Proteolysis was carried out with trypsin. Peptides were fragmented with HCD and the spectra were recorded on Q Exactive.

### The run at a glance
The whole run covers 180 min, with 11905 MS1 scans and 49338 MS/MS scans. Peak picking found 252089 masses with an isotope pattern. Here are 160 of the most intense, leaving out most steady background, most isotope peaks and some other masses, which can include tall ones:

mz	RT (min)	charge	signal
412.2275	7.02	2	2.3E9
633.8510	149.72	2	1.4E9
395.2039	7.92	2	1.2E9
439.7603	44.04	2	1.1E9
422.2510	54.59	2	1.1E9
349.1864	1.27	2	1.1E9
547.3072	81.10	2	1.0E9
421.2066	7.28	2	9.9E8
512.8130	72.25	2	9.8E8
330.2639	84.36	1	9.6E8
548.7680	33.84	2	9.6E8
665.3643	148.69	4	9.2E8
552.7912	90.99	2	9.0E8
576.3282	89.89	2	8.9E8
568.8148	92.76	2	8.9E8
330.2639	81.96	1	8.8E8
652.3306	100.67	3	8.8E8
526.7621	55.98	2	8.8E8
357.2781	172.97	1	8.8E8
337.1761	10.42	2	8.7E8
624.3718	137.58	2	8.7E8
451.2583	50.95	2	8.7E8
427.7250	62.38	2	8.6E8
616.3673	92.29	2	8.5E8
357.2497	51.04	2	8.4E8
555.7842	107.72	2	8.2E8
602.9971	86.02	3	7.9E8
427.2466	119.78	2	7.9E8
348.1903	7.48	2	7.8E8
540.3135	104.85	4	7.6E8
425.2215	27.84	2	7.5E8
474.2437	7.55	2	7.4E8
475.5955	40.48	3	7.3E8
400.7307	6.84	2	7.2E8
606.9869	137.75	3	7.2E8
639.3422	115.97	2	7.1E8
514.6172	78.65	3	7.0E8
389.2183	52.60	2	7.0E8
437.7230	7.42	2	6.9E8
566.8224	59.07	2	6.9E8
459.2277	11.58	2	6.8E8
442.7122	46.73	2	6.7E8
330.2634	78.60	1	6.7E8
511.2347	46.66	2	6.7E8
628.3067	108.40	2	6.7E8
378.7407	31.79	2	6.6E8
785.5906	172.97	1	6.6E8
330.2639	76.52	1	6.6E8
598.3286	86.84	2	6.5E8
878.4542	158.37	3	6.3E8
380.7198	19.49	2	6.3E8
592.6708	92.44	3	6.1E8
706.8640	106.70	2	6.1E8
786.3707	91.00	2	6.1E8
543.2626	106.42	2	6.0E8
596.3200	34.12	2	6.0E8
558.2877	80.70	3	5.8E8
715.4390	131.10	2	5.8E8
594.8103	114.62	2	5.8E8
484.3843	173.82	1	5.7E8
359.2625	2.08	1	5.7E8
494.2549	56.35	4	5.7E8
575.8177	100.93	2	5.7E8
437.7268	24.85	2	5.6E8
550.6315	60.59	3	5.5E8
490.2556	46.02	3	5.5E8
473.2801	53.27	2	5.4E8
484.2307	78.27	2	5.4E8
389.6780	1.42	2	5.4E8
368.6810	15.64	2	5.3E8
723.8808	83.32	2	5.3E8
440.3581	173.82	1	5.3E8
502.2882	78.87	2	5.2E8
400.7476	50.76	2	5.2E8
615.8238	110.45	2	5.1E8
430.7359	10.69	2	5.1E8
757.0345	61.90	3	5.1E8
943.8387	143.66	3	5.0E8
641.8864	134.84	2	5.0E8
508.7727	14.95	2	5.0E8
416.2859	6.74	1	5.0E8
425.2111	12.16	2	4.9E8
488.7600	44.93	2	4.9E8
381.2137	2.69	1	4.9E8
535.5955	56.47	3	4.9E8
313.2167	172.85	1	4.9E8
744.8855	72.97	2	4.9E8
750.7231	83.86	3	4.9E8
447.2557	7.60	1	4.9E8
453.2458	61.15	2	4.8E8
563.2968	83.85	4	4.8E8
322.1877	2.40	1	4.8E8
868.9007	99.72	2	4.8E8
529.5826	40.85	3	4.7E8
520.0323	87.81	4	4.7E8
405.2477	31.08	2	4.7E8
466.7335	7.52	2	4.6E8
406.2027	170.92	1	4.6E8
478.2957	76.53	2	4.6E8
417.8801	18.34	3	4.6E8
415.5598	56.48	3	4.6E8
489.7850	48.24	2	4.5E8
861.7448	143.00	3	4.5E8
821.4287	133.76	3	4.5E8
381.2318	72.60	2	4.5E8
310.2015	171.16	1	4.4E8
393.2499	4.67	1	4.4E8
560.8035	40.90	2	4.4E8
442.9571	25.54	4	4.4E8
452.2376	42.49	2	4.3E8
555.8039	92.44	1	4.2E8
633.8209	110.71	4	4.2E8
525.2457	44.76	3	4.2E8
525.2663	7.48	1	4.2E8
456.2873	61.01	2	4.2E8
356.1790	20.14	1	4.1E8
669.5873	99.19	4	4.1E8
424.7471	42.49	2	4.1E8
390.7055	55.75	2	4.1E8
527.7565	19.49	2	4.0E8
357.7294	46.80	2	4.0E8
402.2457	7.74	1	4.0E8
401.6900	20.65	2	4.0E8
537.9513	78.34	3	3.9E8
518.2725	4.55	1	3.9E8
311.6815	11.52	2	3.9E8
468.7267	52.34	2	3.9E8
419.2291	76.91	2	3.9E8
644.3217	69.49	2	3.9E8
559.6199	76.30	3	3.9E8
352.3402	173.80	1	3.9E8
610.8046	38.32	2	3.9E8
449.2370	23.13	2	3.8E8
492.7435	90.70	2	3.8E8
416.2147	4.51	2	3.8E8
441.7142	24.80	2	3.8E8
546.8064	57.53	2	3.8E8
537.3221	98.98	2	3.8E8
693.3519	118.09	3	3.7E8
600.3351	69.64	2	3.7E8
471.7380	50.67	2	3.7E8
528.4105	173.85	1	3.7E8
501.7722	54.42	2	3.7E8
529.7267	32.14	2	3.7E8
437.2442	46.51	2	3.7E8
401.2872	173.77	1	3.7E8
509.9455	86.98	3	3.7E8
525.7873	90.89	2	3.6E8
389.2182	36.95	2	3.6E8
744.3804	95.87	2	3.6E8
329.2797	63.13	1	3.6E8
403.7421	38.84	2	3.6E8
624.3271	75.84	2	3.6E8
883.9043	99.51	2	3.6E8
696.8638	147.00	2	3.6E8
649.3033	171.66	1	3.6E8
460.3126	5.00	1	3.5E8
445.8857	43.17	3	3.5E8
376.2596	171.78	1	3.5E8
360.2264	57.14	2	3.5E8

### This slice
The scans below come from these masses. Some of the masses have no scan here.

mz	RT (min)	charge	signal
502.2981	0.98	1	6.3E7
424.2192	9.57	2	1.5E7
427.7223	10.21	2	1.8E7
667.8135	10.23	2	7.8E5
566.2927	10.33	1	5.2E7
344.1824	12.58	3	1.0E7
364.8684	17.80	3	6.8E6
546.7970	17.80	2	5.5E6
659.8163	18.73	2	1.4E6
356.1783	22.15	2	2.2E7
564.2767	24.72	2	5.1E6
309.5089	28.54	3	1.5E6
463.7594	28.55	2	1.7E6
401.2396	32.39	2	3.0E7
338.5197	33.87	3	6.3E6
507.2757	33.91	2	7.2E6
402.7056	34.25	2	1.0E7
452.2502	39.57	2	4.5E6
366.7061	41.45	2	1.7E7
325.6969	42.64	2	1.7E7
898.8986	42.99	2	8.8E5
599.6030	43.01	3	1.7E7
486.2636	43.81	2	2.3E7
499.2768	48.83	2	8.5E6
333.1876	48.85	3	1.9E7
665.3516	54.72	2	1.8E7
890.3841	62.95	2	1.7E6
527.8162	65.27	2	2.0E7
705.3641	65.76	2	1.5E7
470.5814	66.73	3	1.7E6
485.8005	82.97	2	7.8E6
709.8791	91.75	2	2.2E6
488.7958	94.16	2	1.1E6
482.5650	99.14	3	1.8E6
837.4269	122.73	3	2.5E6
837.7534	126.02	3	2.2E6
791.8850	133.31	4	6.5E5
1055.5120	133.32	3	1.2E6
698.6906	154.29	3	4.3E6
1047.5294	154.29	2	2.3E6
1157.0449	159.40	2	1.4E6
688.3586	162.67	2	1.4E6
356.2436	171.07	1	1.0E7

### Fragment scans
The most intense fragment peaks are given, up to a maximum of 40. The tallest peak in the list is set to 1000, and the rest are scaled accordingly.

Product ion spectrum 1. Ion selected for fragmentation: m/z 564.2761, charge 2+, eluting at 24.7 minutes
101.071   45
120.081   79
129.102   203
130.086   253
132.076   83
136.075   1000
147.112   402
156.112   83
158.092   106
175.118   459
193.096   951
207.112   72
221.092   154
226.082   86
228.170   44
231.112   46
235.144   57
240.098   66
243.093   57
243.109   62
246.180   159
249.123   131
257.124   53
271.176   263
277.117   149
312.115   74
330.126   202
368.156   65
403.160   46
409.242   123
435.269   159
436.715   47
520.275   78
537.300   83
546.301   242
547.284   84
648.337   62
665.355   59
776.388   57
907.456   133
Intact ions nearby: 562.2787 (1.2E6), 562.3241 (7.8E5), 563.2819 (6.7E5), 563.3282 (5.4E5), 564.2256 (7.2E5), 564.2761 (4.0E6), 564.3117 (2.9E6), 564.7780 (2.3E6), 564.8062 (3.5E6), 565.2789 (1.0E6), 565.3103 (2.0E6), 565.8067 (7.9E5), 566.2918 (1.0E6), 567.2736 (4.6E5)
Annotation: 147.112 (y1 +K), 246.180 (y2 +V), 409.242 (y3 +Y), 537.300 (y4 +Q), 665.355 (y5 +Q), 907.456 (y7 +NQ), 221.092 (b2 +GY), 129.102 (y1-H2O), 130.086 (y1-NH3), 228.170 (y2-H2O), 520.275 (y4-NH3), 648.337 (y5-NH3), 776.388 (y6-NH3), 193.096 (a2), 243.109 (int(NQ)), 257.124 (int(QQ)), 101.071 (imm Q), 136.075 (imm Y)
ID: GYNQQQYVK
Posterior probability: 0.99
Also possible: n/a

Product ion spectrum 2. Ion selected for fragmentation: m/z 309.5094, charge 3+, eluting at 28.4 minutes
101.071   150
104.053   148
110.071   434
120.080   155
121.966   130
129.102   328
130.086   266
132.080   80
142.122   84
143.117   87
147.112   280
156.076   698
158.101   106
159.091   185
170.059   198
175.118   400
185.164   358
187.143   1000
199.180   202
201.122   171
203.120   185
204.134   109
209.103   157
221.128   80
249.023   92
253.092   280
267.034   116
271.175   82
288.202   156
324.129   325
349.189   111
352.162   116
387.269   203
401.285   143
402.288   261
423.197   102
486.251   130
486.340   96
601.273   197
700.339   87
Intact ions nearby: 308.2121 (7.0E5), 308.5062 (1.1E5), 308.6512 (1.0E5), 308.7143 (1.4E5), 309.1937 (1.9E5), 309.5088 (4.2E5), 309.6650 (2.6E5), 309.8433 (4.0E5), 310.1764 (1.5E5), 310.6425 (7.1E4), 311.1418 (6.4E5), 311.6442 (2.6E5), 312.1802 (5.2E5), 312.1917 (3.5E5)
Annotation: 147.112 (y1 +K), 349.189 (y3 +AM), 486.251 (y4 +H), 601.273 (y5 +D), 700.339 (y6 +V), 129.102 (y1-H2O), 130.086 (y1-NH3), 199.180 (a2), 324.129 (int(DHA)), 352.162 (int(VDH)), 423.197 (int(VDHA)), 104.053 (imm M), 110.071 (imm H)
ID: ILVDHAMK
Posterior probability: 0.99
Also possible: n/a

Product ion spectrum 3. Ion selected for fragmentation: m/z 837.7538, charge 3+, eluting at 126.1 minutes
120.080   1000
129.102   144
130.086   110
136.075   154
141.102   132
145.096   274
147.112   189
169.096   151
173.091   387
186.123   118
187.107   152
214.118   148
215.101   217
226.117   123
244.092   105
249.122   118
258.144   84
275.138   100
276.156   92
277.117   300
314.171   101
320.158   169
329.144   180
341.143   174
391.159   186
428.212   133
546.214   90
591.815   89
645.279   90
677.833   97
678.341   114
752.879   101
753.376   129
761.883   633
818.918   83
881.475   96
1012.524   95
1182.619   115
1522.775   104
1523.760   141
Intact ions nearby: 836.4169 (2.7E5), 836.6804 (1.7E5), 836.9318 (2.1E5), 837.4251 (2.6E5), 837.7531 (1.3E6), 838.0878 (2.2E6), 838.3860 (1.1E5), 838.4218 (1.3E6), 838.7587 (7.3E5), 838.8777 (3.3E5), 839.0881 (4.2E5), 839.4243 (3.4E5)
Annotation: 147.112 (y1 +K), 276.156 (y2 +E), 881.475 (y7), 1012.524 (y8 +M), 1182.619 (y10 +GI), 591.815 (y10^2), 677.833 (y12^2 +GN[Deamidated]), 1522.775 (y14 +PA), 761.883 (y14^2), 173.091 (b2 +TA), 320.158 (b3 +F), 129.102 (y1-H2O), 130.086 (y1-NH3), 258.144 (y2-H2O), 752.879 (y14-H2O^2), 753.376 (y14-NH3^2), 546.214 (b5-NH3), 645.279 (b6-NH3), 145.096 (a2), 141.102 (int(PA-CO)), 169.096 (int(PA)), 186.123 (int(NV-CO)), 187.107 (int(VD-CO)), 214.118 (int(NV)), 215.101 (int(VD)), 226.117 (int(PAG)), 244.092 (int(EN)), 249.122 (int(FE-CO)), 277.117 (int(FE)), 314.171 (int(VDV)), 329.144 (int(NVD)), 341.143 (int(PAGN[Deamidated])), 391.159 (int(FEN)), 428.212 (int(NVDV)), 120.080 (imm F)
ID: TAFENVDVIPAGN[Deamidated]GIMHQINLEK
Posterior probability: 0.85
Also possible: something else, 0.15

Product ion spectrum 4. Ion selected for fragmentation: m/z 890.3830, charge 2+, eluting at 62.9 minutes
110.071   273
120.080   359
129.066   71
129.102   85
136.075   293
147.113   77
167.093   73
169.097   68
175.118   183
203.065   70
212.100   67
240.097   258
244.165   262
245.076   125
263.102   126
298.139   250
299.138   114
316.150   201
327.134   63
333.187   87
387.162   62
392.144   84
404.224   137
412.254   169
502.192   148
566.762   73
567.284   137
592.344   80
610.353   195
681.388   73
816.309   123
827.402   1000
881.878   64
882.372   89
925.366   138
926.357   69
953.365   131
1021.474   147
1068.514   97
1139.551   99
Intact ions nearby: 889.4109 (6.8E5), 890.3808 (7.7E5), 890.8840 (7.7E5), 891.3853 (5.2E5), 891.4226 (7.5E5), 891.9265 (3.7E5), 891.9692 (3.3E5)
Annotation: 175.118 (y1 +R), 333.187 (y3 +SA), 404.224 (y4 +A), 567.284 (y5 +Y), 827.402 (y7 +PY), 1021.474 (y9 +GH), 240.097 (b2 +[Gln->pyro-Glu]-QQ), 387.162 (b3 +F), 502.192 (b4 +D), 816.309 (b7 +EQG), 953.365 (b8 +H), 566.762 (y10-NH3^2), 212.100 (a2), 881.878 (precursor-NH3^2), 245.076 (int(DE)), 263.102 (int(FD)), 299.138 (int(YY-CO)), 327.134 (int(YY)), 392.144 (int(FDE)), 110.071 (imm H), 120.080 (imm F), 136.075 (imm Y), 882.372 (precursor-NH3^2+i)
ID: [Gln->pyro-Glu]-QQFDEQGHPYYASAR
Posterior probability: 0.99
Also possible: n/a

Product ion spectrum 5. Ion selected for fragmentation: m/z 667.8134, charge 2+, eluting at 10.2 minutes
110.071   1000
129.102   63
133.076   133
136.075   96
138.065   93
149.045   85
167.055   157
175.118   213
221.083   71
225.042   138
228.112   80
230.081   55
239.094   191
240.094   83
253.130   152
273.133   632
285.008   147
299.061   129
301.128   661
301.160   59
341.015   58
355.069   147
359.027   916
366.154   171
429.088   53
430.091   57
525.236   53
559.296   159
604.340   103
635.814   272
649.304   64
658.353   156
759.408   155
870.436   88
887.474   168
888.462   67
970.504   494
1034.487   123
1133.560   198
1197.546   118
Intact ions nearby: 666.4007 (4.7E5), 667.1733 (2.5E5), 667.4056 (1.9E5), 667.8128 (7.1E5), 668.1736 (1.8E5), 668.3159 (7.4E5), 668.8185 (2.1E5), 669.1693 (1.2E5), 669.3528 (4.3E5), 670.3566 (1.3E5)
Annotation: 175.118 (y1 +R), 559.296 (y5), 658.353 (y6 +V), 759.408 (y7 +T), 887.474 (y8 +Q), 1034.487 (y9 +M[Oxidation]), 1197.546 (y10 +Y), 301.128 (b2 +HY), 870.436 (y8-NH3), 970.504 (y9-CH4SO), 1133.560 (y10-CH4SO), 273.133 (a2), 635.814 (precursor-CH4SO^2), 110.071 (imm H), 136.075 (imm Y)
ID: HYM[Oxidation]QTVGQQAR
Posterior probability: 0.99
Also possible: n/a

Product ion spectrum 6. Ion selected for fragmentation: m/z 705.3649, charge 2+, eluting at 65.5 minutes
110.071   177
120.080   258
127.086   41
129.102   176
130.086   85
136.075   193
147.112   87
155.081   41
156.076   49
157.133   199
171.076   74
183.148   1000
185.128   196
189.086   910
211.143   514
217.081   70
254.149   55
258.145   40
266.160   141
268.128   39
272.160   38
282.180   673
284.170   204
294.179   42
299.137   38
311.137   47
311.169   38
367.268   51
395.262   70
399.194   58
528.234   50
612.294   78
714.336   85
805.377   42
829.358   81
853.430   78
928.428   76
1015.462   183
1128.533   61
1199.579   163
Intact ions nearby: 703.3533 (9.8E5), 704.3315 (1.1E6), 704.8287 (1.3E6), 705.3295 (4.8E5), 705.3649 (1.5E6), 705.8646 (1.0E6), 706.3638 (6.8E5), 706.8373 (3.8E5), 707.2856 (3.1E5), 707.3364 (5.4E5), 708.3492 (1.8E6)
Annotation: 147.112 (y1 +K), 284.170 (y2 +H), 399.194 (y3 +D), 528.234 (y4 +E), 714.336 (y6 +SV), 829.358 (y7 +D), 928.428 (y8 +V), 1015.462 (y9 +S), 1128.533 (y10 +L), 1199.579 (y11 +A), 211.143 (b2 +PI), 282.180 (b3 +A), 395.262 (b4 +L), 129.102 (y1-H2O), 130.086 (y1-NH3), 266.160 (y2-H2O), 183.148 (a2), 367.268 (a4), 157.133 (int(IA-CO)), 185.128 (int(IA)), 254.149 (int(ALS-H2O)), 272.160 (int(ALS)), 110.071 (imm H)
ID: PIALSVDSVEDHK
Posterior probability: 0.99
Also possible: n/a

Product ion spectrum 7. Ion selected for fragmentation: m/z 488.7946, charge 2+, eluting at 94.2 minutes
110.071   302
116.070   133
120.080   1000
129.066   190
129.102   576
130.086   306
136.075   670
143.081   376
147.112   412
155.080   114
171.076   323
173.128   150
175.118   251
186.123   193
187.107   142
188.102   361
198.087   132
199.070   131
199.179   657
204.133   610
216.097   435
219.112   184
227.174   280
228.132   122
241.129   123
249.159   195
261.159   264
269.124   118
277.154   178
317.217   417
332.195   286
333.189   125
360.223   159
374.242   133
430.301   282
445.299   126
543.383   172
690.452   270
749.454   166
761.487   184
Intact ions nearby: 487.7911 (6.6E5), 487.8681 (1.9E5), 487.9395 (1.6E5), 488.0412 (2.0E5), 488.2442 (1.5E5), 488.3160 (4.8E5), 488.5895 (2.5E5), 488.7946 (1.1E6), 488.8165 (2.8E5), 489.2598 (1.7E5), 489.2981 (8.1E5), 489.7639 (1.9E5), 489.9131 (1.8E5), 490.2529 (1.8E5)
Annotation: 147.112 (y1 +K), 204.133 (y2 +G), 317.217 (y3 +L), 430.301 (y4 +L), 543.383 (y5 +L), 690.452 (y6 +F), 761.487 (y7 +A), 216.097 (b2 +NT), 129.102 (y1-H2O), 130.086 (y1-NH3), 186.123 (y2-H2O), 187.107 (y2-NH3), 198.087 (b2-H2O), 199.070 (b2-NH3), 269.124 (b3-H2O), 188.102 (a2), 199.179 (int(LL-CO)), 219.112 (int(AF)), 227.174 (int(LL)), 261.159 (int(FL)), 332.195 (int(AFL)), 374.242 (int(FLL)), 120.080 (imm F)
ID: NTAFLLLGK
Posterior probability: 0.99
Also possible: n/a

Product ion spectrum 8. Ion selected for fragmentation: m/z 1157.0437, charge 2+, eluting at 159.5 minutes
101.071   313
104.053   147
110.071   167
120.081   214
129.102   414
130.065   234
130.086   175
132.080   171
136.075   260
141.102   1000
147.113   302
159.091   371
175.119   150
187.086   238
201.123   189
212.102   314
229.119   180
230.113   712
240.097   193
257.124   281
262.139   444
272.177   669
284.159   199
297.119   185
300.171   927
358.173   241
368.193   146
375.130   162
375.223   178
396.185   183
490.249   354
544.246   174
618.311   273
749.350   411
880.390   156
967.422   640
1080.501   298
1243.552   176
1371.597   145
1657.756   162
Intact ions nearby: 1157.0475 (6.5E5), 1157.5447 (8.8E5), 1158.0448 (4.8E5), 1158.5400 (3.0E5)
Annotation: 147.113 (y1 +K), 262.139 (y2 +D), 375.223 (y3 +L), 490.249 (y4 +D), 618.311 (y5 +Q), 749.350 (y6 +M), 880.390 (y7 +M), 967.422 (y8 +S), 1080.501 (y9 +L), 300.171 (b2 +IW), 129.102 (y1-H2O), 130.086 (y1-NH3), 272.177 (a2), 201.123 (int(LS)), 212.102 (int(TQ-H2O)), 229.119 (int(VE)), 230.113 (int(TQ)), 257.124 (int(QQ)), 358.173 (int(TQQ)), 375.130 (int(MQD)), 101.071 (imm Q), 104.053 (imm M), 136.075 (imm Y), 159.091 (imm W)
ID: IWTQQGVEQYLSMMQDLDK
Posterior probability: 0.99
Also possible: n/a

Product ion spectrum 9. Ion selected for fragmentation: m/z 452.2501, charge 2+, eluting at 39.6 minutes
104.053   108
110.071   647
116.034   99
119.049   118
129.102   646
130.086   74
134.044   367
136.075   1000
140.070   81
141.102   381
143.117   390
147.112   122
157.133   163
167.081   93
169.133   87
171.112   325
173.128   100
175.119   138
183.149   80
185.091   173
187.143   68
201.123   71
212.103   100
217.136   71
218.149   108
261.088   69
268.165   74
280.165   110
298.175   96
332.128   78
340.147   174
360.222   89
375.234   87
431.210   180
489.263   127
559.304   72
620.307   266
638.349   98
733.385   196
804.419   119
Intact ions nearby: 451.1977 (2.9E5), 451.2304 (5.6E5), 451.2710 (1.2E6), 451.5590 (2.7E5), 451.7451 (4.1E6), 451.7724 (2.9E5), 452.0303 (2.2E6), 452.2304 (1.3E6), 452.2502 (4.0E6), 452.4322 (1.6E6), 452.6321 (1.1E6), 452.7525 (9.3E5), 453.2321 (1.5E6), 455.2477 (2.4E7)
Annotation: 147.112 (y1 +K), 218.149 (y2 +A), 360.222 (y4 +AA), 489.263 (y5 +E), 620.307 (y6 +M), 733.385 (y7 +L), 804.419 (y8 +A), 171.112 (b2 +VA), 129.102 (y1-H2O), 130.086 (y1-NH3), 201.123 (y2-NH3), 143.117 (a2), 332.128 (int(MEA)), 104.053 (imm M)
ID: VALMEAAAK
Posterior probability: 0.99
Also possible: n/a

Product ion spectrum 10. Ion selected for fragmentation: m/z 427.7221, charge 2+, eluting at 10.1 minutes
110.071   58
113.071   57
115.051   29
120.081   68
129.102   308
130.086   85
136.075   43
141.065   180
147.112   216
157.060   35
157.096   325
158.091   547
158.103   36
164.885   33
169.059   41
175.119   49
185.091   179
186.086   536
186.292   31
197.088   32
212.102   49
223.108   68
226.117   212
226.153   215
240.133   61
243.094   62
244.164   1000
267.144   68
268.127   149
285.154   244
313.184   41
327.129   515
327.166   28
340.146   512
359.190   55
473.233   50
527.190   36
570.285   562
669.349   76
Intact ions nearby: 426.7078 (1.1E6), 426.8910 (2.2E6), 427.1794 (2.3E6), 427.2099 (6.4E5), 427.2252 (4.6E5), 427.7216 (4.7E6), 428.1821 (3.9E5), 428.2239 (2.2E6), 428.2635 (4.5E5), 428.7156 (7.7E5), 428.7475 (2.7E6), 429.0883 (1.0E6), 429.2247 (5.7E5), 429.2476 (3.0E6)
Annotation: 147.112 (y1 +K), 244.164 (y2 +P), 359.190 (y3 +D), 473.233 (y4 +N), 570.285 (y5 +P), 669.349 (y6 +V), 186.086 (b2 +NA), 285.154 (b3 +V), 129.102 (y1-H2O), 130.086 (y1-NH3), 226.153 (y2-H2O), 169.059 (b2-NH3), 267.144 (b3-H2O), 268.127 (b3-NH3), 158.091 (a2), 212.102 (int(PN)), 327.129 (int(PND))
ID: NAVPNDPK
Posterior probability: 0.99
Also possible: n/a

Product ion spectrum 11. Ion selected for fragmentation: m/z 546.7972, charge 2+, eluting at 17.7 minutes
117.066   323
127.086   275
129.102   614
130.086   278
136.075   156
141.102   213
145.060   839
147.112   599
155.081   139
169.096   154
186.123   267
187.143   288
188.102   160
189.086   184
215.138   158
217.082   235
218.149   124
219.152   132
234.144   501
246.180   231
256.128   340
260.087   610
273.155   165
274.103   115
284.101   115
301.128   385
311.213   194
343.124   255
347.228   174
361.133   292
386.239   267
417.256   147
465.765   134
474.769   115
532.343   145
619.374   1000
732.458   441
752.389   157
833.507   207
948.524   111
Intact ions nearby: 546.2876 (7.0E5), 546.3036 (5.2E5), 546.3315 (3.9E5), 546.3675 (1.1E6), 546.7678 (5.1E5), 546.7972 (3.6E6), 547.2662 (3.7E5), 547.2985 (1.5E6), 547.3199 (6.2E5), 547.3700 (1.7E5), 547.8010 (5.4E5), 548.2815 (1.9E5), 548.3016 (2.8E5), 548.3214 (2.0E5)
Annotation: 147.112 (y1 +K), 234.144 (y2 +S), 347.228 (y3 +I), 532.343 (y4 +K[Carbamidomethyl]), 619.374 (y5 +S), 732.458 (y6 +L), 833.507 (y7 +T), 417.256 (y7^2), 948.524 (y8 +D), 474.769 (y8^2), 145.060 (b2 +SG), 260.087 (b3 +D), 361.133 (b4 +T), 129.102 (y1-H2O), 130.086 (y1-NH3), 465.765 (y8-H2O^2), 343.124 (b4-H2O), 117.066 (a2), 187.143 (int(TL-CO)), 189.086 (int(DT-CO)), 215.138 (int(TL)), 217.082 (int(DT)), 273.155 (int(SK[Carbamidomethyl])), 274.103 (int(GDT)), 386.239 (int(LSK[Carbamidomethyl]))
ID: SGDTLSK[Carbamidomethyl]ISK
Posterior probability: 0.90
Also possible: n/a

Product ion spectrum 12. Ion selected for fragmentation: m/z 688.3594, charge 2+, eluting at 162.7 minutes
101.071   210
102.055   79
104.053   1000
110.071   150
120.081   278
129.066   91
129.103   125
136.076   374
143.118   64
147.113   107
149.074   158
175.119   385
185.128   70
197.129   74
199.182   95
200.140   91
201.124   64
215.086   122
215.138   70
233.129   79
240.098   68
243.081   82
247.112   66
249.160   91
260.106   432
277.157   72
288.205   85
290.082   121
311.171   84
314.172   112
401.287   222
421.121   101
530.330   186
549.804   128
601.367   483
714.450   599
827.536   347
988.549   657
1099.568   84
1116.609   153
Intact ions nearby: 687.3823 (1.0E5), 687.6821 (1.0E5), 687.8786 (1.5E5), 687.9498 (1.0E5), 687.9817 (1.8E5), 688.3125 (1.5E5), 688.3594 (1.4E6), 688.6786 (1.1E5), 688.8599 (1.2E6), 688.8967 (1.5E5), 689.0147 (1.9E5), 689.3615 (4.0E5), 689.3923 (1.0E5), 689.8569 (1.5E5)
Annotation: 175.119 (y1 +R), 288.205 (y2 +I), 401.287 (y3 +L), 530.330 (y4 +E), 601.367 (y5 +A), 714.450 (y6 +L), 827.536 (y7 +I), 1116.609 (y9 +Q[Deamidated]C[Carbamidomethyl]), 129.066 (b2 +GA), 260.106 (b3 +M), 549.804 (y9-H2O^2), 101.071 (a2), 185.128 (int(LA)), 290.082 (int(Q[Deamidated]C[Carbamidomethyl])), 314.172 (int(LAE)), 421.121 (int(MQ[Deamidated]C[Carbamidomethyl])), 102.055 (imm E), 104.053 (imm M)
ID: GAMQ[Deamidated]C[Carbamidomethyl]ILAELIR
Posterior probability: 0.90
Also possible: n/a

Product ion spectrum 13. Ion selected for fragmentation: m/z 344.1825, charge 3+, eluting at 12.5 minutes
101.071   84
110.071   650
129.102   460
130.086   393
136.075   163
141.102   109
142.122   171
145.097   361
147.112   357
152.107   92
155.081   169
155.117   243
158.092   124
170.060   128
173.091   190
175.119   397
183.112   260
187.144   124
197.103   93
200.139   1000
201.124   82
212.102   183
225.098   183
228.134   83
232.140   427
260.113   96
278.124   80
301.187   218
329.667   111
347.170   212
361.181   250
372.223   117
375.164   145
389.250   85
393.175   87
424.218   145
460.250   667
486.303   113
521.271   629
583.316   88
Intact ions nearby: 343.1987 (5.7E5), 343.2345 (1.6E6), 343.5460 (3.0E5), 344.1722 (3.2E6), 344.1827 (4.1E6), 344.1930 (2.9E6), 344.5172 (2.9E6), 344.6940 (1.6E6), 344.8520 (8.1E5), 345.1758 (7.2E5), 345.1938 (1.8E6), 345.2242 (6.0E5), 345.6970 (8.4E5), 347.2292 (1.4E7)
Annotation: 147.112 (y1 +K), 424.218 (y4 +GGY), 521.271 (y5 +P), 329.667 (y6^2 +H), 361.181 (b8^2), 129.102 (y1-H2O), 130.086 (y1-NH3), 187.144 (a2), 212.102 (int(PGG)), 375.164 (int(PGGY)), 110.071 (imm H), 136.075 (imm Y)
ID: LTASHPGGYK
Posterior probability: 0.99
Also possible: n/a

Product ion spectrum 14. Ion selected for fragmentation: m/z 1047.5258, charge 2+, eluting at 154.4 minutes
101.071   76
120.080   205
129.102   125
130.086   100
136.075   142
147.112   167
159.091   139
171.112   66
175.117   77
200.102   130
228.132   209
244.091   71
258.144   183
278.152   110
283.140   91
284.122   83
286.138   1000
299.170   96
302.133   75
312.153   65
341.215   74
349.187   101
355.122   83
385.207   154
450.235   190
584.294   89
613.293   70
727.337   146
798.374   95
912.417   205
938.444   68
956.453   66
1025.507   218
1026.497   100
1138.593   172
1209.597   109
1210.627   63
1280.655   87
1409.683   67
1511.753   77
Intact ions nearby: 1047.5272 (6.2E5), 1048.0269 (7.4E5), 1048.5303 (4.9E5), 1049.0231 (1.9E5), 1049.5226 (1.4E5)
Annotation: 147.112 (y1 +K), 278.152 (y2 +M), 349.187 (y3 +A), 450.235 (y4 +T), 613.293 (y5 +Y), 727.337 (y6 +N), 798.374 (y7 +A), 912.417 (y8 +N), 1025.507 (y9 +L), 1138.593 (y10 +L), 1209.597 (y11 +A), 1280.655 (y12 +A), 1409.683 (y13 +E), 286.138 (b3 +DGL), 385.207 (b4 +V), 584.294 (b6 +QA), 956.453 (b10), 129.102 (y1-H2O), 130.086 (y1-NH3), 938.444 (b10-H2O), 258.144 (a3), 171.112 (int(GL)), 200.102 (int(QA)), 228.132 (int(VQ)), 284.122 (int(ATE-H2O)), 299.170 (int(VQA)), 302.133 (int(ATE)), 341.215 (int(LVQ)), 101.071 (imm Q), 136.075 (imm Y)
ID: DGLVQATEAALLNANYTAMK
Posterior probability: 0.99
Also possible: n/a

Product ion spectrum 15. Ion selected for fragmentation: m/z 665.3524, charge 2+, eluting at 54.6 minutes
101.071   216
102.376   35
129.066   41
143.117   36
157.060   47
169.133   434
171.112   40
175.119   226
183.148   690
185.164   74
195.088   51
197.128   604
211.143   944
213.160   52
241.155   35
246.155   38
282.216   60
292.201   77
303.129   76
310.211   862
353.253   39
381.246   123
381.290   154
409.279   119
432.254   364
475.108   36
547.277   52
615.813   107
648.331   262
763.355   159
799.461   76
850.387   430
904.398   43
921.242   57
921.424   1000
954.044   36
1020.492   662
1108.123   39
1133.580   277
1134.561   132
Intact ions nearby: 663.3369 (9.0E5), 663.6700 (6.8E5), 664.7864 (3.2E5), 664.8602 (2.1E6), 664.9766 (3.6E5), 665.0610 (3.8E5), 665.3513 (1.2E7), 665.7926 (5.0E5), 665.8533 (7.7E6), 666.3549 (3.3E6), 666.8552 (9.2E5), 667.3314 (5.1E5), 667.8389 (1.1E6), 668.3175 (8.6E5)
Annotation: 175.119 (y1 +R), 246.155 (y2 +A), 432.254 (y4 +SV), 547.277 (y5 +D), 648.331 (y6 +T), 763.355 (y7 +D), 850.387 (y8 +S), 921.424 (y9 +A), 1020.492 (y10 +V), 1133.580 (y11 +L), 615.813 (y12^2 +P), 197.128 (b2 +VP), 310.211 (b3 +L), 409.279 (b4 +V), 904.398 (y9-NH3), 292.201 (b3-H2O), 169.133 (a2), 282.216 (a3), 143.117 (int(VA-CO)), 171.112 (int(VA)), 183.148 (int(PL-CO)), 185.164 (int(LV-CO)), 211.143 (int(PL)), 213.160 (int(LV)), 381.246 (int(PLVA))
ID: VPLVASDTDSVAR
Posterior probability: 0.99
Also possible: n/a

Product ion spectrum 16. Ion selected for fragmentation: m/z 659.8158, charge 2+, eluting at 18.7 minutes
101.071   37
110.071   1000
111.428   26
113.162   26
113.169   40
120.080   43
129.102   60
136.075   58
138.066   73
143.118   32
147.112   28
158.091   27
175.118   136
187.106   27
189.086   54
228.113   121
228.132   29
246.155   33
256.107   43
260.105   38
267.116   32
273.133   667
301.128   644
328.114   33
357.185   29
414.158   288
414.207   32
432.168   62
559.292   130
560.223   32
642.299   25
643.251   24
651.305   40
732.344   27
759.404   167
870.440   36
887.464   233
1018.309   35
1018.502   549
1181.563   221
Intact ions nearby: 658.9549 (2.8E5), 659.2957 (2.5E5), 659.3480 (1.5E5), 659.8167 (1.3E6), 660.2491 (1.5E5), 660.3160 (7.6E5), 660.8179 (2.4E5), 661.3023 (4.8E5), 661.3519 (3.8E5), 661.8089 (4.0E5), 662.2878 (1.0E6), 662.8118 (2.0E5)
Compared with scan 5, this peptide measures about 16.00 Da lighter. Recurring here: scan 5's b2, y1, y5, y7 and y8. Moved by the same mass: that scan's y9 to 1018.502, y10 to 1181.563.
Annotation: 175.118 (y1 +R), 246.155 (y2 +A), 559.292 (y5 +GQQ), 759.404 (y7 +TV), 887.464 (y8 +Q), 1018.502 (y9 +M), 1181.563 (y10 +Y), 301.128 (b2 +HY), 432.168 (b3 +M), 560.223 (b4 +Q), 158.091 (y1-NH3), 357.185 (y3-NH3), 870.440 (y8-NH3), 414.158 (b3-H2O), 273.133 (a2), 651.305 (precursor-NH3^2), 260.105 (int(MQ)), 101.071 (imm Q), 110.071 (imm H), 136.075 (imm Y)
ID: HYMQTVGQQAR
Posterior probability: 0.99
Also possible: n/a

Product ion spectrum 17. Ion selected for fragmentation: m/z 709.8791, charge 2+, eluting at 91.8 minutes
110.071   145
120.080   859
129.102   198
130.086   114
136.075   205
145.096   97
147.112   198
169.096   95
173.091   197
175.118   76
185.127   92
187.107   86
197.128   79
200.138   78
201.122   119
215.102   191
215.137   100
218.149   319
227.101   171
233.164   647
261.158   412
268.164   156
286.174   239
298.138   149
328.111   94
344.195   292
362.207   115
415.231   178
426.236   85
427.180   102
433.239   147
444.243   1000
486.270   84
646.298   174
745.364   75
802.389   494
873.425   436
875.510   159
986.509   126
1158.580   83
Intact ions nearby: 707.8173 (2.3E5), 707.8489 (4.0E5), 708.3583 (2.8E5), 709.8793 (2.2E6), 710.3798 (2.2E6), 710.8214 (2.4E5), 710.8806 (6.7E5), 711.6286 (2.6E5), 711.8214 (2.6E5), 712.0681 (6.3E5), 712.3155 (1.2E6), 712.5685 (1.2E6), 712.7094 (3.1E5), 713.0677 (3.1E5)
Annotation: 147.112 (y1 +K), 218.149 (y2 +A), 444.243 (y4 +PE), 646.298 (y6 +SD), 745.364 (y7 +V), 802.389 (y8 +G), 873.425 (y9 +A), 986.509 (y10 +L), 261.158 (b2 +FL), 362.207 (b3 +T), 433.239 (b4 +A), 129.102 (y1-H2O), 130.086 (y1-NH3), 200.138 (y2-H2O), 201.122 (y2-NH3), 426.236 (y4-H2O), 344.195 (b3-H2O), 415.231 (b4-H2O), 233.164 (a2), 145.096 (int(TA-CO)), 169.096 (int(VS-H2O)), 173.091 (int(TA)), 185.127 (int(AL)), 187.107 (int(VS)), 197.128 (int(LT-H2O)), 215.137 (int(LT)), 227.101 (int(PE)), 268.164 (int(LTA-H2O)), 286.174 (int(LTA)), 298.138 (int(PEA)), 120.080 (imm F)
ID: FLTALAGVSDPEAK
Posterior probability: 0.99
Also possible: n/a

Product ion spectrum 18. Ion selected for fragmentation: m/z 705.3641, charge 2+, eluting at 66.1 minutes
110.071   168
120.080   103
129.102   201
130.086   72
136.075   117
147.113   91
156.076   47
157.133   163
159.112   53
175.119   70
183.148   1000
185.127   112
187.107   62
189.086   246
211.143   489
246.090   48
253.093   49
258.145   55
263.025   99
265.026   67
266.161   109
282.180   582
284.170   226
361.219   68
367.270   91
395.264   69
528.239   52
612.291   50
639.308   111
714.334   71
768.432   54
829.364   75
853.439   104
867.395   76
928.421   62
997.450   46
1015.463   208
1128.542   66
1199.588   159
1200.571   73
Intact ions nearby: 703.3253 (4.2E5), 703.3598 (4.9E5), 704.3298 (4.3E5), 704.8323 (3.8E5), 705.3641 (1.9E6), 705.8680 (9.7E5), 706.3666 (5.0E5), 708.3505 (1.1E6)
The same precursor as scan 6. Recurring here: that scan's y1, y2, y4, y6, y7, y9, y10 and y11.
Annotation: 147.113 (y1 +K), 284.170 (y2 +H), 528.239 (y4 +ED), 714.334 (y6 +SV), 829.364 (y7 +D), 1015.463 (y9 +SV), 1128.542 (y10 +L), 1199.588 (y11 +A), 211.143 (b2 +PI), 282.180 (b3 +A), 395.264 (b4 +L), 129.102 (y1-H2O), 130.086 (y1-NH3), 266.161 (y2-H2O), 997.450 (y9-H2O), 183.148 (a2), 367.270 (a4), 157.133 (int(IA-CO)), 159.112 (int(SV-CO)), 185.127 (int(IA)), 187.107 (int(SV)), 253.093 (int(DH)), 110.071 (imm H)
ID: PIALSVDSVEDHK
Posterior probability: 0.99
Also possible: n/a

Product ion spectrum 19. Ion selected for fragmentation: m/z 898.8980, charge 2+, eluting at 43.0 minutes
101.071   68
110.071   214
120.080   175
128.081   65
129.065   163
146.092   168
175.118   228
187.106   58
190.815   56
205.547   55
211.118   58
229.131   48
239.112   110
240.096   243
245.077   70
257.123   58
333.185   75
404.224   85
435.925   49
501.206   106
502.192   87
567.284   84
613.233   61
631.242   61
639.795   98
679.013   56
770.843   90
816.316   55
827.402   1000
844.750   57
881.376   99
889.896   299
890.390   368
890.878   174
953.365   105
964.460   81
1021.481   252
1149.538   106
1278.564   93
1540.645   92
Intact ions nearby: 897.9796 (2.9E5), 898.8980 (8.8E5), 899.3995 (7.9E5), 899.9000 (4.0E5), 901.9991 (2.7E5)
Compared with scan 4, this peptide measures about 17.03 Da heavier. Recurring here: that scan's y1, y3, y4, y5, y7 and y9. Moved by the same mass: that scan's b2 to 257.123.
Annotation: 175.118 (y1 +R), 333.185 (y3 +SA), 404.224 (y4 +A), 567.284 (y5 +Y), 827.402 (y7 +PY), 964.460 (y8 +H), 1021.481 (y9 +G), 1149.538 (y10 +Q), 639.795 (y11^2 +E), 770.843 (y13^2 +FD), 257.123 (b2 +QQ), 239.112 (b2-H2O), 240.096 (b2-NH3), 501.206 (b4-H2O), 502.192 (b4-NH3), 816.316 (b7-NH3), 953.365 (b8-NH3), 101.071 (a1), 229.131 (a2), 889.896 (precursor-H2O^2), 890.390 (precursor-NH3^2), 245.077 (int(DE)), 110.071 (imm H), 120.080 (imm F)
ID: QQFDEQGHPYYASAR
Posterior probability: 0.99
Also possible: n/a

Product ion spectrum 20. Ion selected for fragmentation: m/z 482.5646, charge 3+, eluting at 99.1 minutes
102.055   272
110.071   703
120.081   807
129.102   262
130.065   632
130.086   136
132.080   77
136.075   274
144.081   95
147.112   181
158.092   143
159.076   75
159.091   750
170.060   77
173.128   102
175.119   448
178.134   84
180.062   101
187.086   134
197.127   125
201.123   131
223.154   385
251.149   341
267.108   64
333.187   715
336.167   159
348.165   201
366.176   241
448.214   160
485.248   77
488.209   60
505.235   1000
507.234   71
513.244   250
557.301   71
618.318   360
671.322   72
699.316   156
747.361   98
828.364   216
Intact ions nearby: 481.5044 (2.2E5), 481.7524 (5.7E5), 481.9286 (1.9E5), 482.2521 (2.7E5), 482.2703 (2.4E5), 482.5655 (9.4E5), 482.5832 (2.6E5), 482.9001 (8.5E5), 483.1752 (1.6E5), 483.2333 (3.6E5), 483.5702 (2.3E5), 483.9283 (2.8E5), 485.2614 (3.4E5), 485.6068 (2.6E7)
Annotation: 175.119 (y1 +R), 333.187 (y3 +SA), 448.214 (y4 +D), 505.235 (y5 +G), 618.318 (y6 +L), 747.361 (y7 +E), 251.149 (b2 +HI), 366.176 (b3 +D), 513.244 (b4 +F), 699.316 (b5 +W), 828.364 (b6 +E), 158.092 (y1-NH3), 488.209 (y5-NH3), 348.165 (b3-H2O), 223.154 (a2), 485.248 (a4), 159.076 (int(SA)), 102.055 (imm E), 110.071 (imm H), 120.081 (imm F), 159.091 (imm W)
ID: HIDFWELGDSAR
Posterior probability: 0.99
Also possible: n/a

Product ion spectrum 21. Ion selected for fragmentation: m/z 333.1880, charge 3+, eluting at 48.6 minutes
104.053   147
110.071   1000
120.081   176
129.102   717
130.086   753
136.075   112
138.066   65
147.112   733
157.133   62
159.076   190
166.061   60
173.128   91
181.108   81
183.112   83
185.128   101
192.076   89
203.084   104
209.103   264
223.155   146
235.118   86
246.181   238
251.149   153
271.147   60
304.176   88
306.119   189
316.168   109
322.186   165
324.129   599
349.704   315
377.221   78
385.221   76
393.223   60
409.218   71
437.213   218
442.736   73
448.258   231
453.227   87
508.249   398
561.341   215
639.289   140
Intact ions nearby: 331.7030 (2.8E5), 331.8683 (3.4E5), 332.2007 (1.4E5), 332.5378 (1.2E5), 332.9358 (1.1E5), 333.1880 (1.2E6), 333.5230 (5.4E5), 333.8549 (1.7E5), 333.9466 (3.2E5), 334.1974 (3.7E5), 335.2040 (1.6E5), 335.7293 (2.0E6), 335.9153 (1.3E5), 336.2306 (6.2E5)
Annotation: 147.112 (y1 +K), 246.181 (y2 +V), 377.221 (y3 +M), 448.258 (y4 +A), 561.341 (y5 +I), 349.704 (y6^2 +H), 385.221 (y7^2 +A), 442.736 (y8^2 +D), 437.213 (b4), 129.102 (y1-H2O), 130.086 (y1-NH3), 409.218 (a4), 157.133 (int(IA-CO)), 181.108 (int(AH-CO)), 185.128 (int(IA)), 203.084 (int(AM)), 209.103 (int(AH)), 223.155 (int(HI-CO)), 251.149 (int(HI)), 316.168 (int(IAM)), 322.186 (int(AHI)), 324.129 (int(DAH)), 393.223 (int(AHIA)), 453.227 (int(HIAM)), 104.053 (imm M), 110.071 (imm H)
ID: LDAHIAMVK
Posterior probability: 0.99
Also possible: n/a

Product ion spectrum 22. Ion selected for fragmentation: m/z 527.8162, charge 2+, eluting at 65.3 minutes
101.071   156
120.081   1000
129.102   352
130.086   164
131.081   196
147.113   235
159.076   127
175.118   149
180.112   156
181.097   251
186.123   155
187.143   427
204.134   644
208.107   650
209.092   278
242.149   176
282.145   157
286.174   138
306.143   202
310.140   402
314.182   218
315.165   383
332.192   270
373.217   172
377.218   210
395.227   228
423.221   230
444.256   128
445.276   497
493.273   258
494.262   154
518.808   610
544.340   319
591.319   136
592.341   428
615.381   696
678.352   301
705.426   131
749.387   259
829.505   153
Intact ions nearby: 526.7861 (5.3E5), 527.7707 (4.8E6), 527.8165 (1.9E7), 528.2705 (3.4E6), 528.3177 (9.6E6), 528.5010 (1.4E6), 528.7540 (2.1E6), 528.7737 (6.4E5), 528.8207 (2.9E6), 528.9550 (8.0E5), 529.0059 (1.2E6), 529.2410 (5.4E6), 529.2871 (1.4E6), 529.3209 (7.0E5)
Annotation: 147.113 (y1 +K), 204.134 (y2 +G), 332.192 (y3 +Q), 445.276 (y4 +L), 544.340 (y5 +V), 615.381 (y6 +A), 829.505 (y8 +TL), 129.102 (y1-H2O), 130.086 (y1-NH3), 186.123 (y2-H2O), 314.182 (y3-H2O), 315.165 (y3-NH3), 208.107 (b2-H2O), 209.092 (b2-NH3), 310.140 (b3-NH3), 423.221 (b4-NH3), 493.273 (b5-H2O), 494.262 (b5-NH3), 592.341 (b6-H2O), 705.426 (b7-H2O), 101.071 (a1), 518.808 (precursor-H2O^2), 242.149 (int(LQ)), 286.174 (int(TLA))
ID: QPTLAVLQGK
Posterior probability: 0.99
Also possible: n/a

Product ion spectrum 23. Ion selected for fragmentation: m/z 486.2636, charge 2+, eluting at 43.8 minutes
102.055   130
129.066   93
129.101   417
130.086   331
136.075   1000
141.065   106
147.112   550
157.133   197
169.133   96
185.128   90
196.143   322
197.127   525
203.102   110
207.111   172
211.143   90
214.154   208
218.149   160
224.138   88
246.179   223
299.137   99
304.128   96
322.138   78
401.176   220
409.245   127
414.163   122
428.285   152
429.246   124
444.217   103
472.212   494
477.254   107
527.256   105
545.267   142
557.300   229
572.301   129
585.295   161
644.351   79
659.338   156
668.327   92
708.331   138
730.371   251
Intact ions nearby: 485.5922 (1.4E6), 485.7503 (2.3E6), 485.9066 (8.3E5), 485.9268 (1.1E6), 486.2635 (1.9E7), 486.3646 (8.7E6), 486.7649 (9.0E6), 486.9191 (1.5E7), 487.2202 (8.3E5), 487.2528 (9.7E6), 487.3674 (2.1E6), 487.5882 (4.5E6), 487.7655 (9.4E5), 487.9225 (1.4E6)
Annotation: 147.112 (y1 +K), 246.179 (y2 +V), 409.245 (y3 +Y), 572.301 (y4 +Y), 659.338 (y5 +S), 730.371 (y6 +A), 129.101 (y1-H2O), 130.086 (y1-NH3), 224.138 (b2-H2O), 545.267 (b5-H2O), 708.331 (b6-H2O), 214.154 (a2), 477.254 (precursor-H2O^2), 157.133 (int(LA-CO)), 185.128 (int(LA)), 304.128 (int(ASY-H2O)), 322.138 (int(ASY)), 414.163 (int(SYY)), 136.075 (imm Y)
ID: QLASYYVK
Posterior probability: 0.99
Also possible: n/a

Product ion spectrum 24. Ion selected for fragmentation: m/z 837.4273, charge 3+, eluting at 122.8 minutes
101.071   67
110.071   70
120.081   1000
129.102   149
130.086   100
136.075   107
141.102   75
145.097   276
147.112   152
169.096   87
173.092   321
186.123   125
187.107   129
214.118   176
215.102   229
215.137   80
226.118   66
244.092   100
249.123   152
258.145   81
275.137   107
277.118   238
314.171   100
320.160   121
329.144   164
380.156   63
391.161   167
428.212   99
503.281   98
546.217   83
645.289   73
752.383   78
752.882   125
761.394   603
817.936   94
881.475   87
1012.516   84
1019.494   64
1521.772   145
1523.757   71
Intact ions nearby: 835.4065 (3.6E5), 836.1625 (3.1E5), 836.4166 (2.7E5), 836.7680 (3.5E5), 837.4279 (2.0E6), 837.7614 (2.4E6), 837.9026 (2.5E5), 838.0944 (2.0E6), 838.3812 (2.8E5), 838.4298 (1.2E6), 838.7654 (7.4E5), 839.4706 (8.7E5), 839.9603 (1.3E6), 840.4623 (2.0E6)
Against scan 3, this peptide measures about 0.98 Da lighter. The peaks in common include that scan's b2, b3, y1, y7 and y8. Shifted by that mass, divided by the ion's charge: scan 3's y14 to 1521.772, y14^2 to 761.394.
Annotation: 147.112 (y1 +K), 503.281 (y4 +NLE), 881.475 (y7 +HQI), 1012.516 (y8 +M), 1521.772 (y14), 761.394 (y14^2), 817.936 (y15^2 +I), 173.092 (b2 +TA), 320.160 (b3 +F), 129.102 (y1-H2O), 130.086 (y1-NH3), 258.145 (y2-H2O), 752.383 (y14-H2O^2), 752.882 (y14-NH3^2), 546.217 (b5-NH3), 645.289 (b6-NH3), 145.097 (a2), 141.102 (int(PA-CO)), 169.096 (int(PA)), 186.123 (int(NV-CO)), 187.107 (int(VD-CO)), 214.118 (int(NV)), 215.102 (int(VD)), 226.118 (int(PAG)), 244.092 (int(EN)), 249.123 (int(FE-CO)), 277.118 (int(FE)), 314.171 (int(VDV)), 329.144 (int(NVD)), 391.161 (int(FEN)), 428.212 (int(NVDV)), 101.071 (imm Q), 110.071 (imm H), 120.081 (imm F)
ID: TAFENVDVIPAGNGIMHQINLEK
Posterior probability: 0.90
Also possible: n/a

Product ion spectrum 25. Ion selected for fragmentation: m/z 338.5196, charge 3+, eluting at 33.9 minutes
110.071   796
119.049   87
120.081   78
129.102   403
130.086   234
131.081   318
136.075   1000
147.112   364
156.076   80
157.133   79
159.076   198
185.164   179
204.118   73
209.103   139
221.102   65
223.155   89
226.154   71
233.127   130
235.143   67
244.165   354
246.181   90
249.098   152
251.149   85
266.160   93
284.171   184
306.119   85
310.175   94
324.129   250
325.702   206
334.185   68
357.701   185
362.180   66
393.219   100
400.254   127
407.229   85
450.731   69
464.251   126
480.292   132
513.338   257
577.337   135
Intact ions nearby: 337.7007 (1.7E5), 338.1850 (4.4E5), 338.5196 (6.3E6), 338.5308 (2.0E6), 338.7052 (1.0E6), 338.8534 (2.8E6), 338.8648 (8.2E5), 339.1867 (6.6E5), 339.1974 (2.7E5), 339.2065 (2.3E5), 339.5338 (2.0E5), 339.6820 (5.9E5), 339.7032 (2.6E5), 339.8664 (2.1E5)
Against scan 21, this peptide measures about 15.99 Da heavier. Shared peaks include that scan's y1 and y2. Shifted by that mass, divided by the ion's charge: scan 21's y3 to 393.219, y4 to 464.251, y5 to 577.337, y6^2 to 357.701, y8^2 to 450.731.
Annotation: 147.112 (y1 +K), 246.181 (y2 +V), 393.219 (y3 +M[Oxidation]), 464.251 (y4 +A), 577.337 (y5 +I), 357.701 (y6^2 +H), 450.731 (y8^2 +DA), 129.102 (y1-H2O), 130.086 (y1-NH3), 400.254 (y4-CH4SO), 513.338 (y5-CH4SO), 325.702 (y6-CH4SO^2), 324.129 (int(DAH)), 110.071 (imm H)
ID: LDAHIAM[Oxidation]VK
Posterior probability: 0.99
Also possible: n/a

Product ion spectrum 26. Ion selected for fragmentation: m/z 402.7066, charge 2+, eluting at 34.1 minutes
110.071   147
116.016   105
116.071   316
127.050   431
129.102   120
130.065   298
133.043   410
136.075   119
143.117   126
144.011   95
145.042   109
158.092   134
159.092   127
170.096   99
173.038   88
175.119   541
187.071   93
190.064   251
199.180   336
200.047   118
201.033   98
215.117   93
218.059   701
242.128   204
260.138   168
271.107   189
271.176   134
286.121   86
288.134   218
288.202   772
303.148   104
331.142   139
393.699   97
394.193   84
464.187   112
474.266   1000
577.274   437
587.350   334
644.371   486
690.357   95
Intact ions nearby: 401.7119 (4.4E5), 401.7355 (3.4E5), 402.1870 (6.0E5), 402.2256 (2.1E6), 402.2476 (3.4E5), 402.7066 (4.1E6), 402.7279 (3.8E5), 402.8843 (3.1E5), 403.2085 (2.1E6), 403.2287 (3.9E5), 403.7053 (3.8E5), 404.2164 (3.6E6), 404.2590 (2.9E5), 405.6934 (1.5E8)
Annotation: 175.119 (y1 +R), 288.202 (y2 +L), 474.266 (y4 +GE), 587.350 (y5 +I), 644.371 (y6 +G), 218.059 (b2 +C[Carbamidomethyl]G), 331.142 (b3 +I), 158.092 (y1-NH3), 271.176 (y2-NH3), 200.047 (b2-H2O), 133.043 (a1), 190.064 (a2), 303.148 (a3), 393.699 (precursor-H2O^2), 394.193 (precursor-NH3^2), 187.071 (int(GE))
ID: C[Carbamidomethyl]GIGELR
Posterior probability: 0.99
Also possible: n/a

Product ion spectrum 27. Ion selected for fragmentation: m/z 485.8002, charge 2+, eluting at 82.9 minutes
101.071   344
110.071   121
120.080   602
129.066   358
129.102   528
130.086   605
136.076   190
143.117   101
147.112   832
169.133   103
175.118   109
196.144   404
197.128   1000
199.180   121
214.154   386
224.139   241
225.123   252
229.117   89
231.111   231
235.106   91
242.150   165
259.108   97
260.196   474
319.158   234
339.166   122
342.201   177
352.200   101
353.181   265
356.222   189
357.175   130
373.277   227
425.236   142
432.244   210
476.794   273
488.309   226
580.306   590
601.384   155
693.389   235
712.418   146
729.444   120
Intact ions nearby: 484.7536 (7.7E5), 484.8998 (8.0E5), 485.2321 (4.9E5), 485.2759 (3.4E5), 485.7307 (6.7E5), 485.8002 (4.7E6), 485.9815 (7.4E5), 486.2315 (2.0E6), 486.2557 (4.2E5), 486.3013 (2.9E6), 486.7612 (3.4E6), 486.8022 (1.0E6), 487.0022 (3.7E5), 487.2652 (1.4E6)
Annotation: 147.112 (y1 +K), 260.196 (y2 +I), 373.277 (y3 +I), 488.309 (y4 +D), 601.384 (y5 +L), 729.444 (y6 +Q), 242.150 (b2 +QI), 129.102 (y1-H2O), 130.086 (y1-NH3), 712.418 (y6-NH3), 356.222 (y6-H2O^2), 224.139 (b2-H2O), 225.123 (b2-NH3), 352.200 (b3-H2O), 353.181 (b3-NH3), 580.306 (b5-H2O), 693.389 (b6-H2O), 101.071 (a1), 214.154 (a2), 476.794 (precursor-H2O^2), 229.117 (int(LD)), 342.201 (int(LDI)), 357.175 (int(QLD))
ID: QIQLDIIK
Posterior probability: 0.98
Also possible: n/a

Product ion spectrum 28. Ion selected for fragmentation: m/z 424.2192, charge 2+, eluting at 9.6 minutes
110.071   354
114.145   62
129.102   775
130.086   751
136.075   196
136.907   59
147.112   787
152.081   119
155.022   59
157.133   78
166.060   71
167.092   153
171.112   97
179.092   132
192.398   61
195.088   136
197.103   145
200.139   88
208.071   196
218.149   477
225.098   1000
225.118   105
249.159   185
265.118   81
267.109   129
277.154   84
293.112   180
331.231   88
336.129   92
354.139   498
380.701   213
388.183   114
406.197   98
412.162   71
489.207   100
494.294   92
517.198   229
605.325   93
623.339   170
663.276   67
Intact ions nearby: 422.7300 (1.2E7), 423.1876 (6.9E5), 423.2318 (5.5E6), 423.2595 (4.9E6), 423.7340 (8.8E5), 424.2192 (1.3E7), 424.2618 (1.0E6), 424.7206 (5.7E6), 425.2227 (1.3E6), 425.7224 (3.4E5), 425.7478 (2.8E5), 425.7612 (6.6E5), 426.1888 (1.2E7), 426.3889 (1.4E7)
Annotation: 147.112 (y1 +K), 218.149 (y2 +A), 331.231 (y3 +L), 494.294 (y4 +Y), 623.339 (y5 +E), 380.701 (y6^2 +H), 225.098 (b2 +SH), 354.139 (b3 +E), 517.198 (b4 +Y), 129.102 (y1-H2O), 130.086 (y1-NH3), 200.139 (y2-H2O), 605.325 (y5-H2O), 336.129 (b3-H2O), 197.103 (a2), 489.207 (a4), 249.159 (int(YL-CO)), 265.118 (int(EY-CO)), 267.109 (int(HE)), 277.154 (int(YL)), 293.112 (int(EY)), 388.183 (int(EYL-H2O)), 406.197 (int(EYL)), 110.071 (imm H), 136.075 (imm Y)
ID: SHEYLAK
Posterior probability: 0.99
Also possible: n/a

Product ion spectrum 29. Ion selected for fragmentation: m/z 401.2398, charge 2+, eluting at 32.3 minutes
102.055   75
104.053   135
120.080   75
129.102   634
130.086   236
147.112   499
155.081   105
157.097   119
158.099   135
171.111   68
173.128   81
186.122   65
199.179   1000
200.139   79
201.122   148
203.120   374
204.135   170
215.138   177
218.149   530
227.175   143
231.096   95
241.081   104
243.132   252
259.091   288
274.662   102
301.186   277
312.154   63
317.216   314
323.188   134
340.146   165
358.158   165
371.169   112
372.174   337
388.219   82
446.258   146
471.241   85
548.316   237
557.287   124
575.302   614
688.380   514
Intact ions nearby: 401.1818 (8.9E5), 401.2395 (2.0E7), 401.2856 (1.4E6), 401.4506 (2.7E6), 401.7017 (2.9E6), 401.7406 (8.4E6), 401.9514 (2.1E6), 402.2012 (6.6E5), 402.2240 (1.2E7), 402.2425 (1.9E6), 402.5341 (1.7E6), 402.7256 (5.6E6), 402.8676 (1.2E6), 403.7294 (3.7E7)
Annotation: 147.112 (y1 +K), 218.149 (y2 +A), 317.216 (y3 +V), 446.258 (y4 +E), 575.302 (y5 +E), 688.380 (y6 +L), 227.175 (b2 +IL), 129.102 (y1-H2O), 130.086 (y1-NH3), 200.139 (y2-H2O), 201.122 (y2-NH3), 557.287 (y5-H2O), 199.179 (a2), 171.111 (int(VA)), 215.138 (int(LE-CO)), 231.096 (int(EE-CO)), 241.081 (int(EE-H2O)), 243.132 (int(LE)), 259.091 (int(EE)), 340.146 (int(EEV-H2O)), 358.158 (int(EEV)), 372.174 (int(LEE)), 471.241 (int(LEEV)), 102.055 (imm E)
ID: ILEEVAK
Posterior probability: 0.98
Also possible: n/a

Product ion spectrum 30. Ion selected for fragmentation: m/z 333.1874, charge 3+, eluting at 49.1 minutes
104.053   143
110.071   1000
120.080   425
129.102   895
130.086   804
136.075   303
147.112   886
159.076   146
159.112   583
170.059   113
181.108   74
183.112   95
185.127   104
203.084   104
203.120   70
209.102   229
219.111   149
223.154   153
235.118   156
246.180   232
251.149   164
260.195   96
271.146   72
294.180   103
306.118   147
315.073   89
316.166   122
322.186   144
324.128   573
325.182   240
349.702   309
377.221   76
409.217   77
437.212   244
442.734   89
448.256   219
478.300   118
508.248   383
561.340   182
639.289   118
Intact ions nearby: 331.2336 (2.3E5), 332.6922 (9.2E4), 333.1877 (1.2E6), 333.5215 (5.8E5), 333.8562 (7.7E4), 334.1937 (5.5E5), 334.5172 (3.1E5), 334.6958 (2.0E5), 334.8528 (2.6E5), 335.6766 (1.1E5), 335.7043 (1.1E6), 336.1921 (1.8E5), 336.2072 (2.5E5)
The same precursor as scan 21. Shared peaks include that scan's b4, y1, y2, y3, y4, y5, y6^2 and y8^2.
Annotation: 147.112 (y1 +K), 246.180 (y2 +V), 377.221 (y3 +M), 448.256 (y4 +A), 561.340 (y5 +I), 349.702 (y6^2 +H), 442.734 (y8^2 +DA), 437.212 (b4), 219.111 (b4^2), 129.102 (y1-H2O), 130.086 (y1-NH3), 409.217 (a4), 181.108 (int(AH-CO)), 185.127 (int(IA)), 203.084 (int(AM)), 209.102 (int(AH)), 223.154 (int(HI-CO)), 251.149 (int(HI)), 316.166 (int(IAM)), 322.186 (int(AHI)), 324.128 (int(DAH)), 104.053 (imm M), 110.071 (imm H)
ID: LDAHIAMVK
Posterior probability: 0.99
Also possible: n/a

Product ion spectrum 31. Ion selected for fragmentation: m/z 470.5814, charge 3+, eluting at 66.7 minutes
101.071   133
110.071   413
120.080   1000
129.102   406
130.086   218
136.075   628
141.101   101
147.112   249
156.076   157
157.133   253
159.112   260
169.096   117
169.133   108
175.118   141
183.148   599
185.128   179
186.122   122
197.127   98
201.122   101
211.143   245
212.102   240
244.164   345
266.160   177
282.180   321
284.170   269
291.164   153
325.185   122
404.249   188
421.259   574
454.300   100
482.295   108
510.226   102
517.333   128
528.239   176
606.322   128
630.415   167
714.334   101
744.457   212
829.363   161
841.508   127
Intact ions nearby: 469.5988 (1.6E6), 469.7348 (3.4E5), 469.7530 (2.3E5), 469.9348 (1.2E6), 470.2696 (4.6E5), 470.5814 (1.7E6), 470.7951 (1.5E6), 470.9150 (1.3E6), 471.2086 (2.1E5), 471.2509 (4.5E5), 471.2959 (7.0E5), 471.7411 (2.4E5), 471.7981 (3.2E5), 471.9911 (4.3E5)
The same neutral mass as scan 6, in a different charge state. Shared peaks include scan 6's b2, b3, y1, y2, y4, y6 and y7.
Annotation: 147.112 (y1 +K), 284.170 (y2 +H), 528.239 (y4 +ED), 714.334 (y6 +SV), 829.363 (y7 +D), 211.143 (b2 +PI), 282.180 (b3 +A), 482.295 (b5 +LS), 129.102 (y1-H2O), 130.086 (y1-NH3), 266.160 (y2-H2O), 510.226 (y4-H2O), 183.148 (a2), 454.300 (a5), 110.071 (imm H)
ID: PIALSVDSVEDHK
Posterior probability: 0.99
Also possible: n/a

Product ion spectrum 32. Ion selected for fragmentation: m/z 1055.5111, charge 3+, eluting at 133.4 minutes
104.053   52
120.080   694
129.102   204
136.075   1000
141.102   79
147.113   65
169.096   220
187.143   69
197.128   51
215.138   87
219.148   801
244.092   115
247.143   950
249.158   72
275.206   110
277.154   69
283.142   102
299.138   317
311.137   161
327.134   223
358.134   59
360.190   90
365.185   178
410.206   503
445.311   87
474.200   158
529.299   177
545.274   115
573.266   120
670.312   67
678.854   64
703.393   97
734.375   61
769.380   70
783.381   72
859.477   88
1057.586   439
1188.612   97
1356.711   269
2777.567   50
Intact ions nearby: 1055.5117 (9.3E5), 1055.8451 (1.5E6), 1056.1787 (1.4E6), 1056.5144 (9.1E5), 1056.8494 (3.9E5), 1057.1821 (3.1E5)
Annotation: 147.113 (y1 +K), 275.206 (y2 +K), 445.311 (y4 +GI), 703.393 (y6 +EE), 859.477 (y8 +GV), 1057.586 (y10 +PT), 529.299 (y10^2), 1188.612 (y11 +M), 1356.711 (y13 +PA), 678.854 (y13^2), 247.143 (b2 +VF), 410.206 (b3 +Y), 573.266 (b4 +Y), 129.102 (y1-H2O), 734.375 (y14-NH3^2), 769.380 (b6-H2O), 219.148 (a2), 545.274 (a4), 141.102 (int(PA-CO)), 169.096 (int(PA)), 187.143 (int(IT-CO)), 197.128 (int(IT-H2O)), 215.138 (int(IT)), 244.092 (int(NE)), 249.158 (int(YI-CO)), 277.154 (int(YI)), 283.142 (int(FY-CO)), 299.138 (int(YY-CO)), 311.137 (int(FY)), 327.134 (int(YY)), 358.134 (int(NEN)), 474.200 (int(FYY)), 104.053 (imm M), 120.080 (imm F), 136.075 (imm Y)
ID: VFYYITLMNENYEQPAMPTGVEEGIKK
Posterior probability: 0.90
Also possible: n/a

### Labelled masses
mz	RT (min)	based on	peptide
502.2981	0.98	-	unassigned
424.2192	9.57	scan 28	SHEYLAK
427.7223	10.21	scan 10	NAVPNDPK
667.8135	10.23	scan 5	HYM[Oxidation]QTVGQQAR
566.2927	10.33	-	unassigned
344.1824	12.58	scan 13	LTASHPGGYK
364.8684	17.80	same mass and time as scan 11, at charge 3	SGDTLSK[Carbamidomethyl]ISK
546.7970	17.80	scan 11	SGDTLSK[Carbamidomethyl]ISK
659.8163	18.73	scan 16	HYMQTVGQQAR
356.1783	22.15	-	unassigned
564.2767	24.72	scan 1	GYNQQQYVK
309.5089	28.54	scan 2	ILVDHAMK
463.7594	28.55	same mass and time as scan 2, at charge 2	ILVDHAMK
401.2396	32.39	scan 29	ILEEVAK
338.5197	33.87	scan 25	LDAHIAM[Oxidation]VK
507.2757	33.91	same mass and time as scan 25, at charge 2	LDAHIAM[Oxidation]VK
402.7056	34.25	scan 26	C[Carbamidomethyl]GIGELR
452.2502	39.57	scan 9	VALMEAAAK
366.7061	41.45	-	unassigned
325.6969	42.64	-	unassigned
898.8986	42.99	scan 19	QQFDEQGHPYYASAR
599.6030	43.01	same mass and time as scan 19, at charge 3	QQFDEQGHPYYASAR
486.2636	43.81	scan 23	QLASYYVK
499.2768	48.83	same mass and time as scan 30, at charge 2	LDAHIAMVK
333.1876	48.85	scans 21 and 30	LDAHIAMVK
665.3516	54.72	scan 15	VPLVASDTDSVAR
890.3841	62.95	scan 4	[Gln->pyro-Glu]-QQFDEQGHPYYASAR
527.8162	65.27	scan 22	QPTLAVLQGK
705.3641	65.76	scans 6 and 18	PIALSVDSVEDHK
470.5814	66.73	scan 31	PIALSVDSVEDHK
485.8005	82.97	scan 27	QIQLDIIK
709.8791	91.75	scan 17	FLTALAGVSDPEAK
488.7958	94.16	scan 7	NTAFLLLGK
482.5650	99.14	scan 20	HIDFWELGDSAR
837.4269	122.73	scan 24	TAFENVDVIPAGNGIMHQINLEK
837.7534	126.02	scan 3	TAFENVDVIPAGN[Deamidated]GIMHQINLEK
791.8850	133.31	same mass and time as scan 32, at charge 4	VFYYITLMNENYEQPAMPTGVEEGIKK
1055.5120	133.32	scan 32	VFYYITLMNENYEQPAMPTGVEEGIKK
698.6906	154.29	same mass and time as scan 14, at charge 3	DGLVQATEAALLNANYTAMK
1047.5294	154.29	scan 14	DGLVQATEAALLNANYTAMK
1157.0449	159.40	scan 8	IWTQQGVEQYLSMMQDLDK
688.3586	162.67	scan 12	GAMQ[Deamidated]C[Carbamidomethyl]ILAELIR
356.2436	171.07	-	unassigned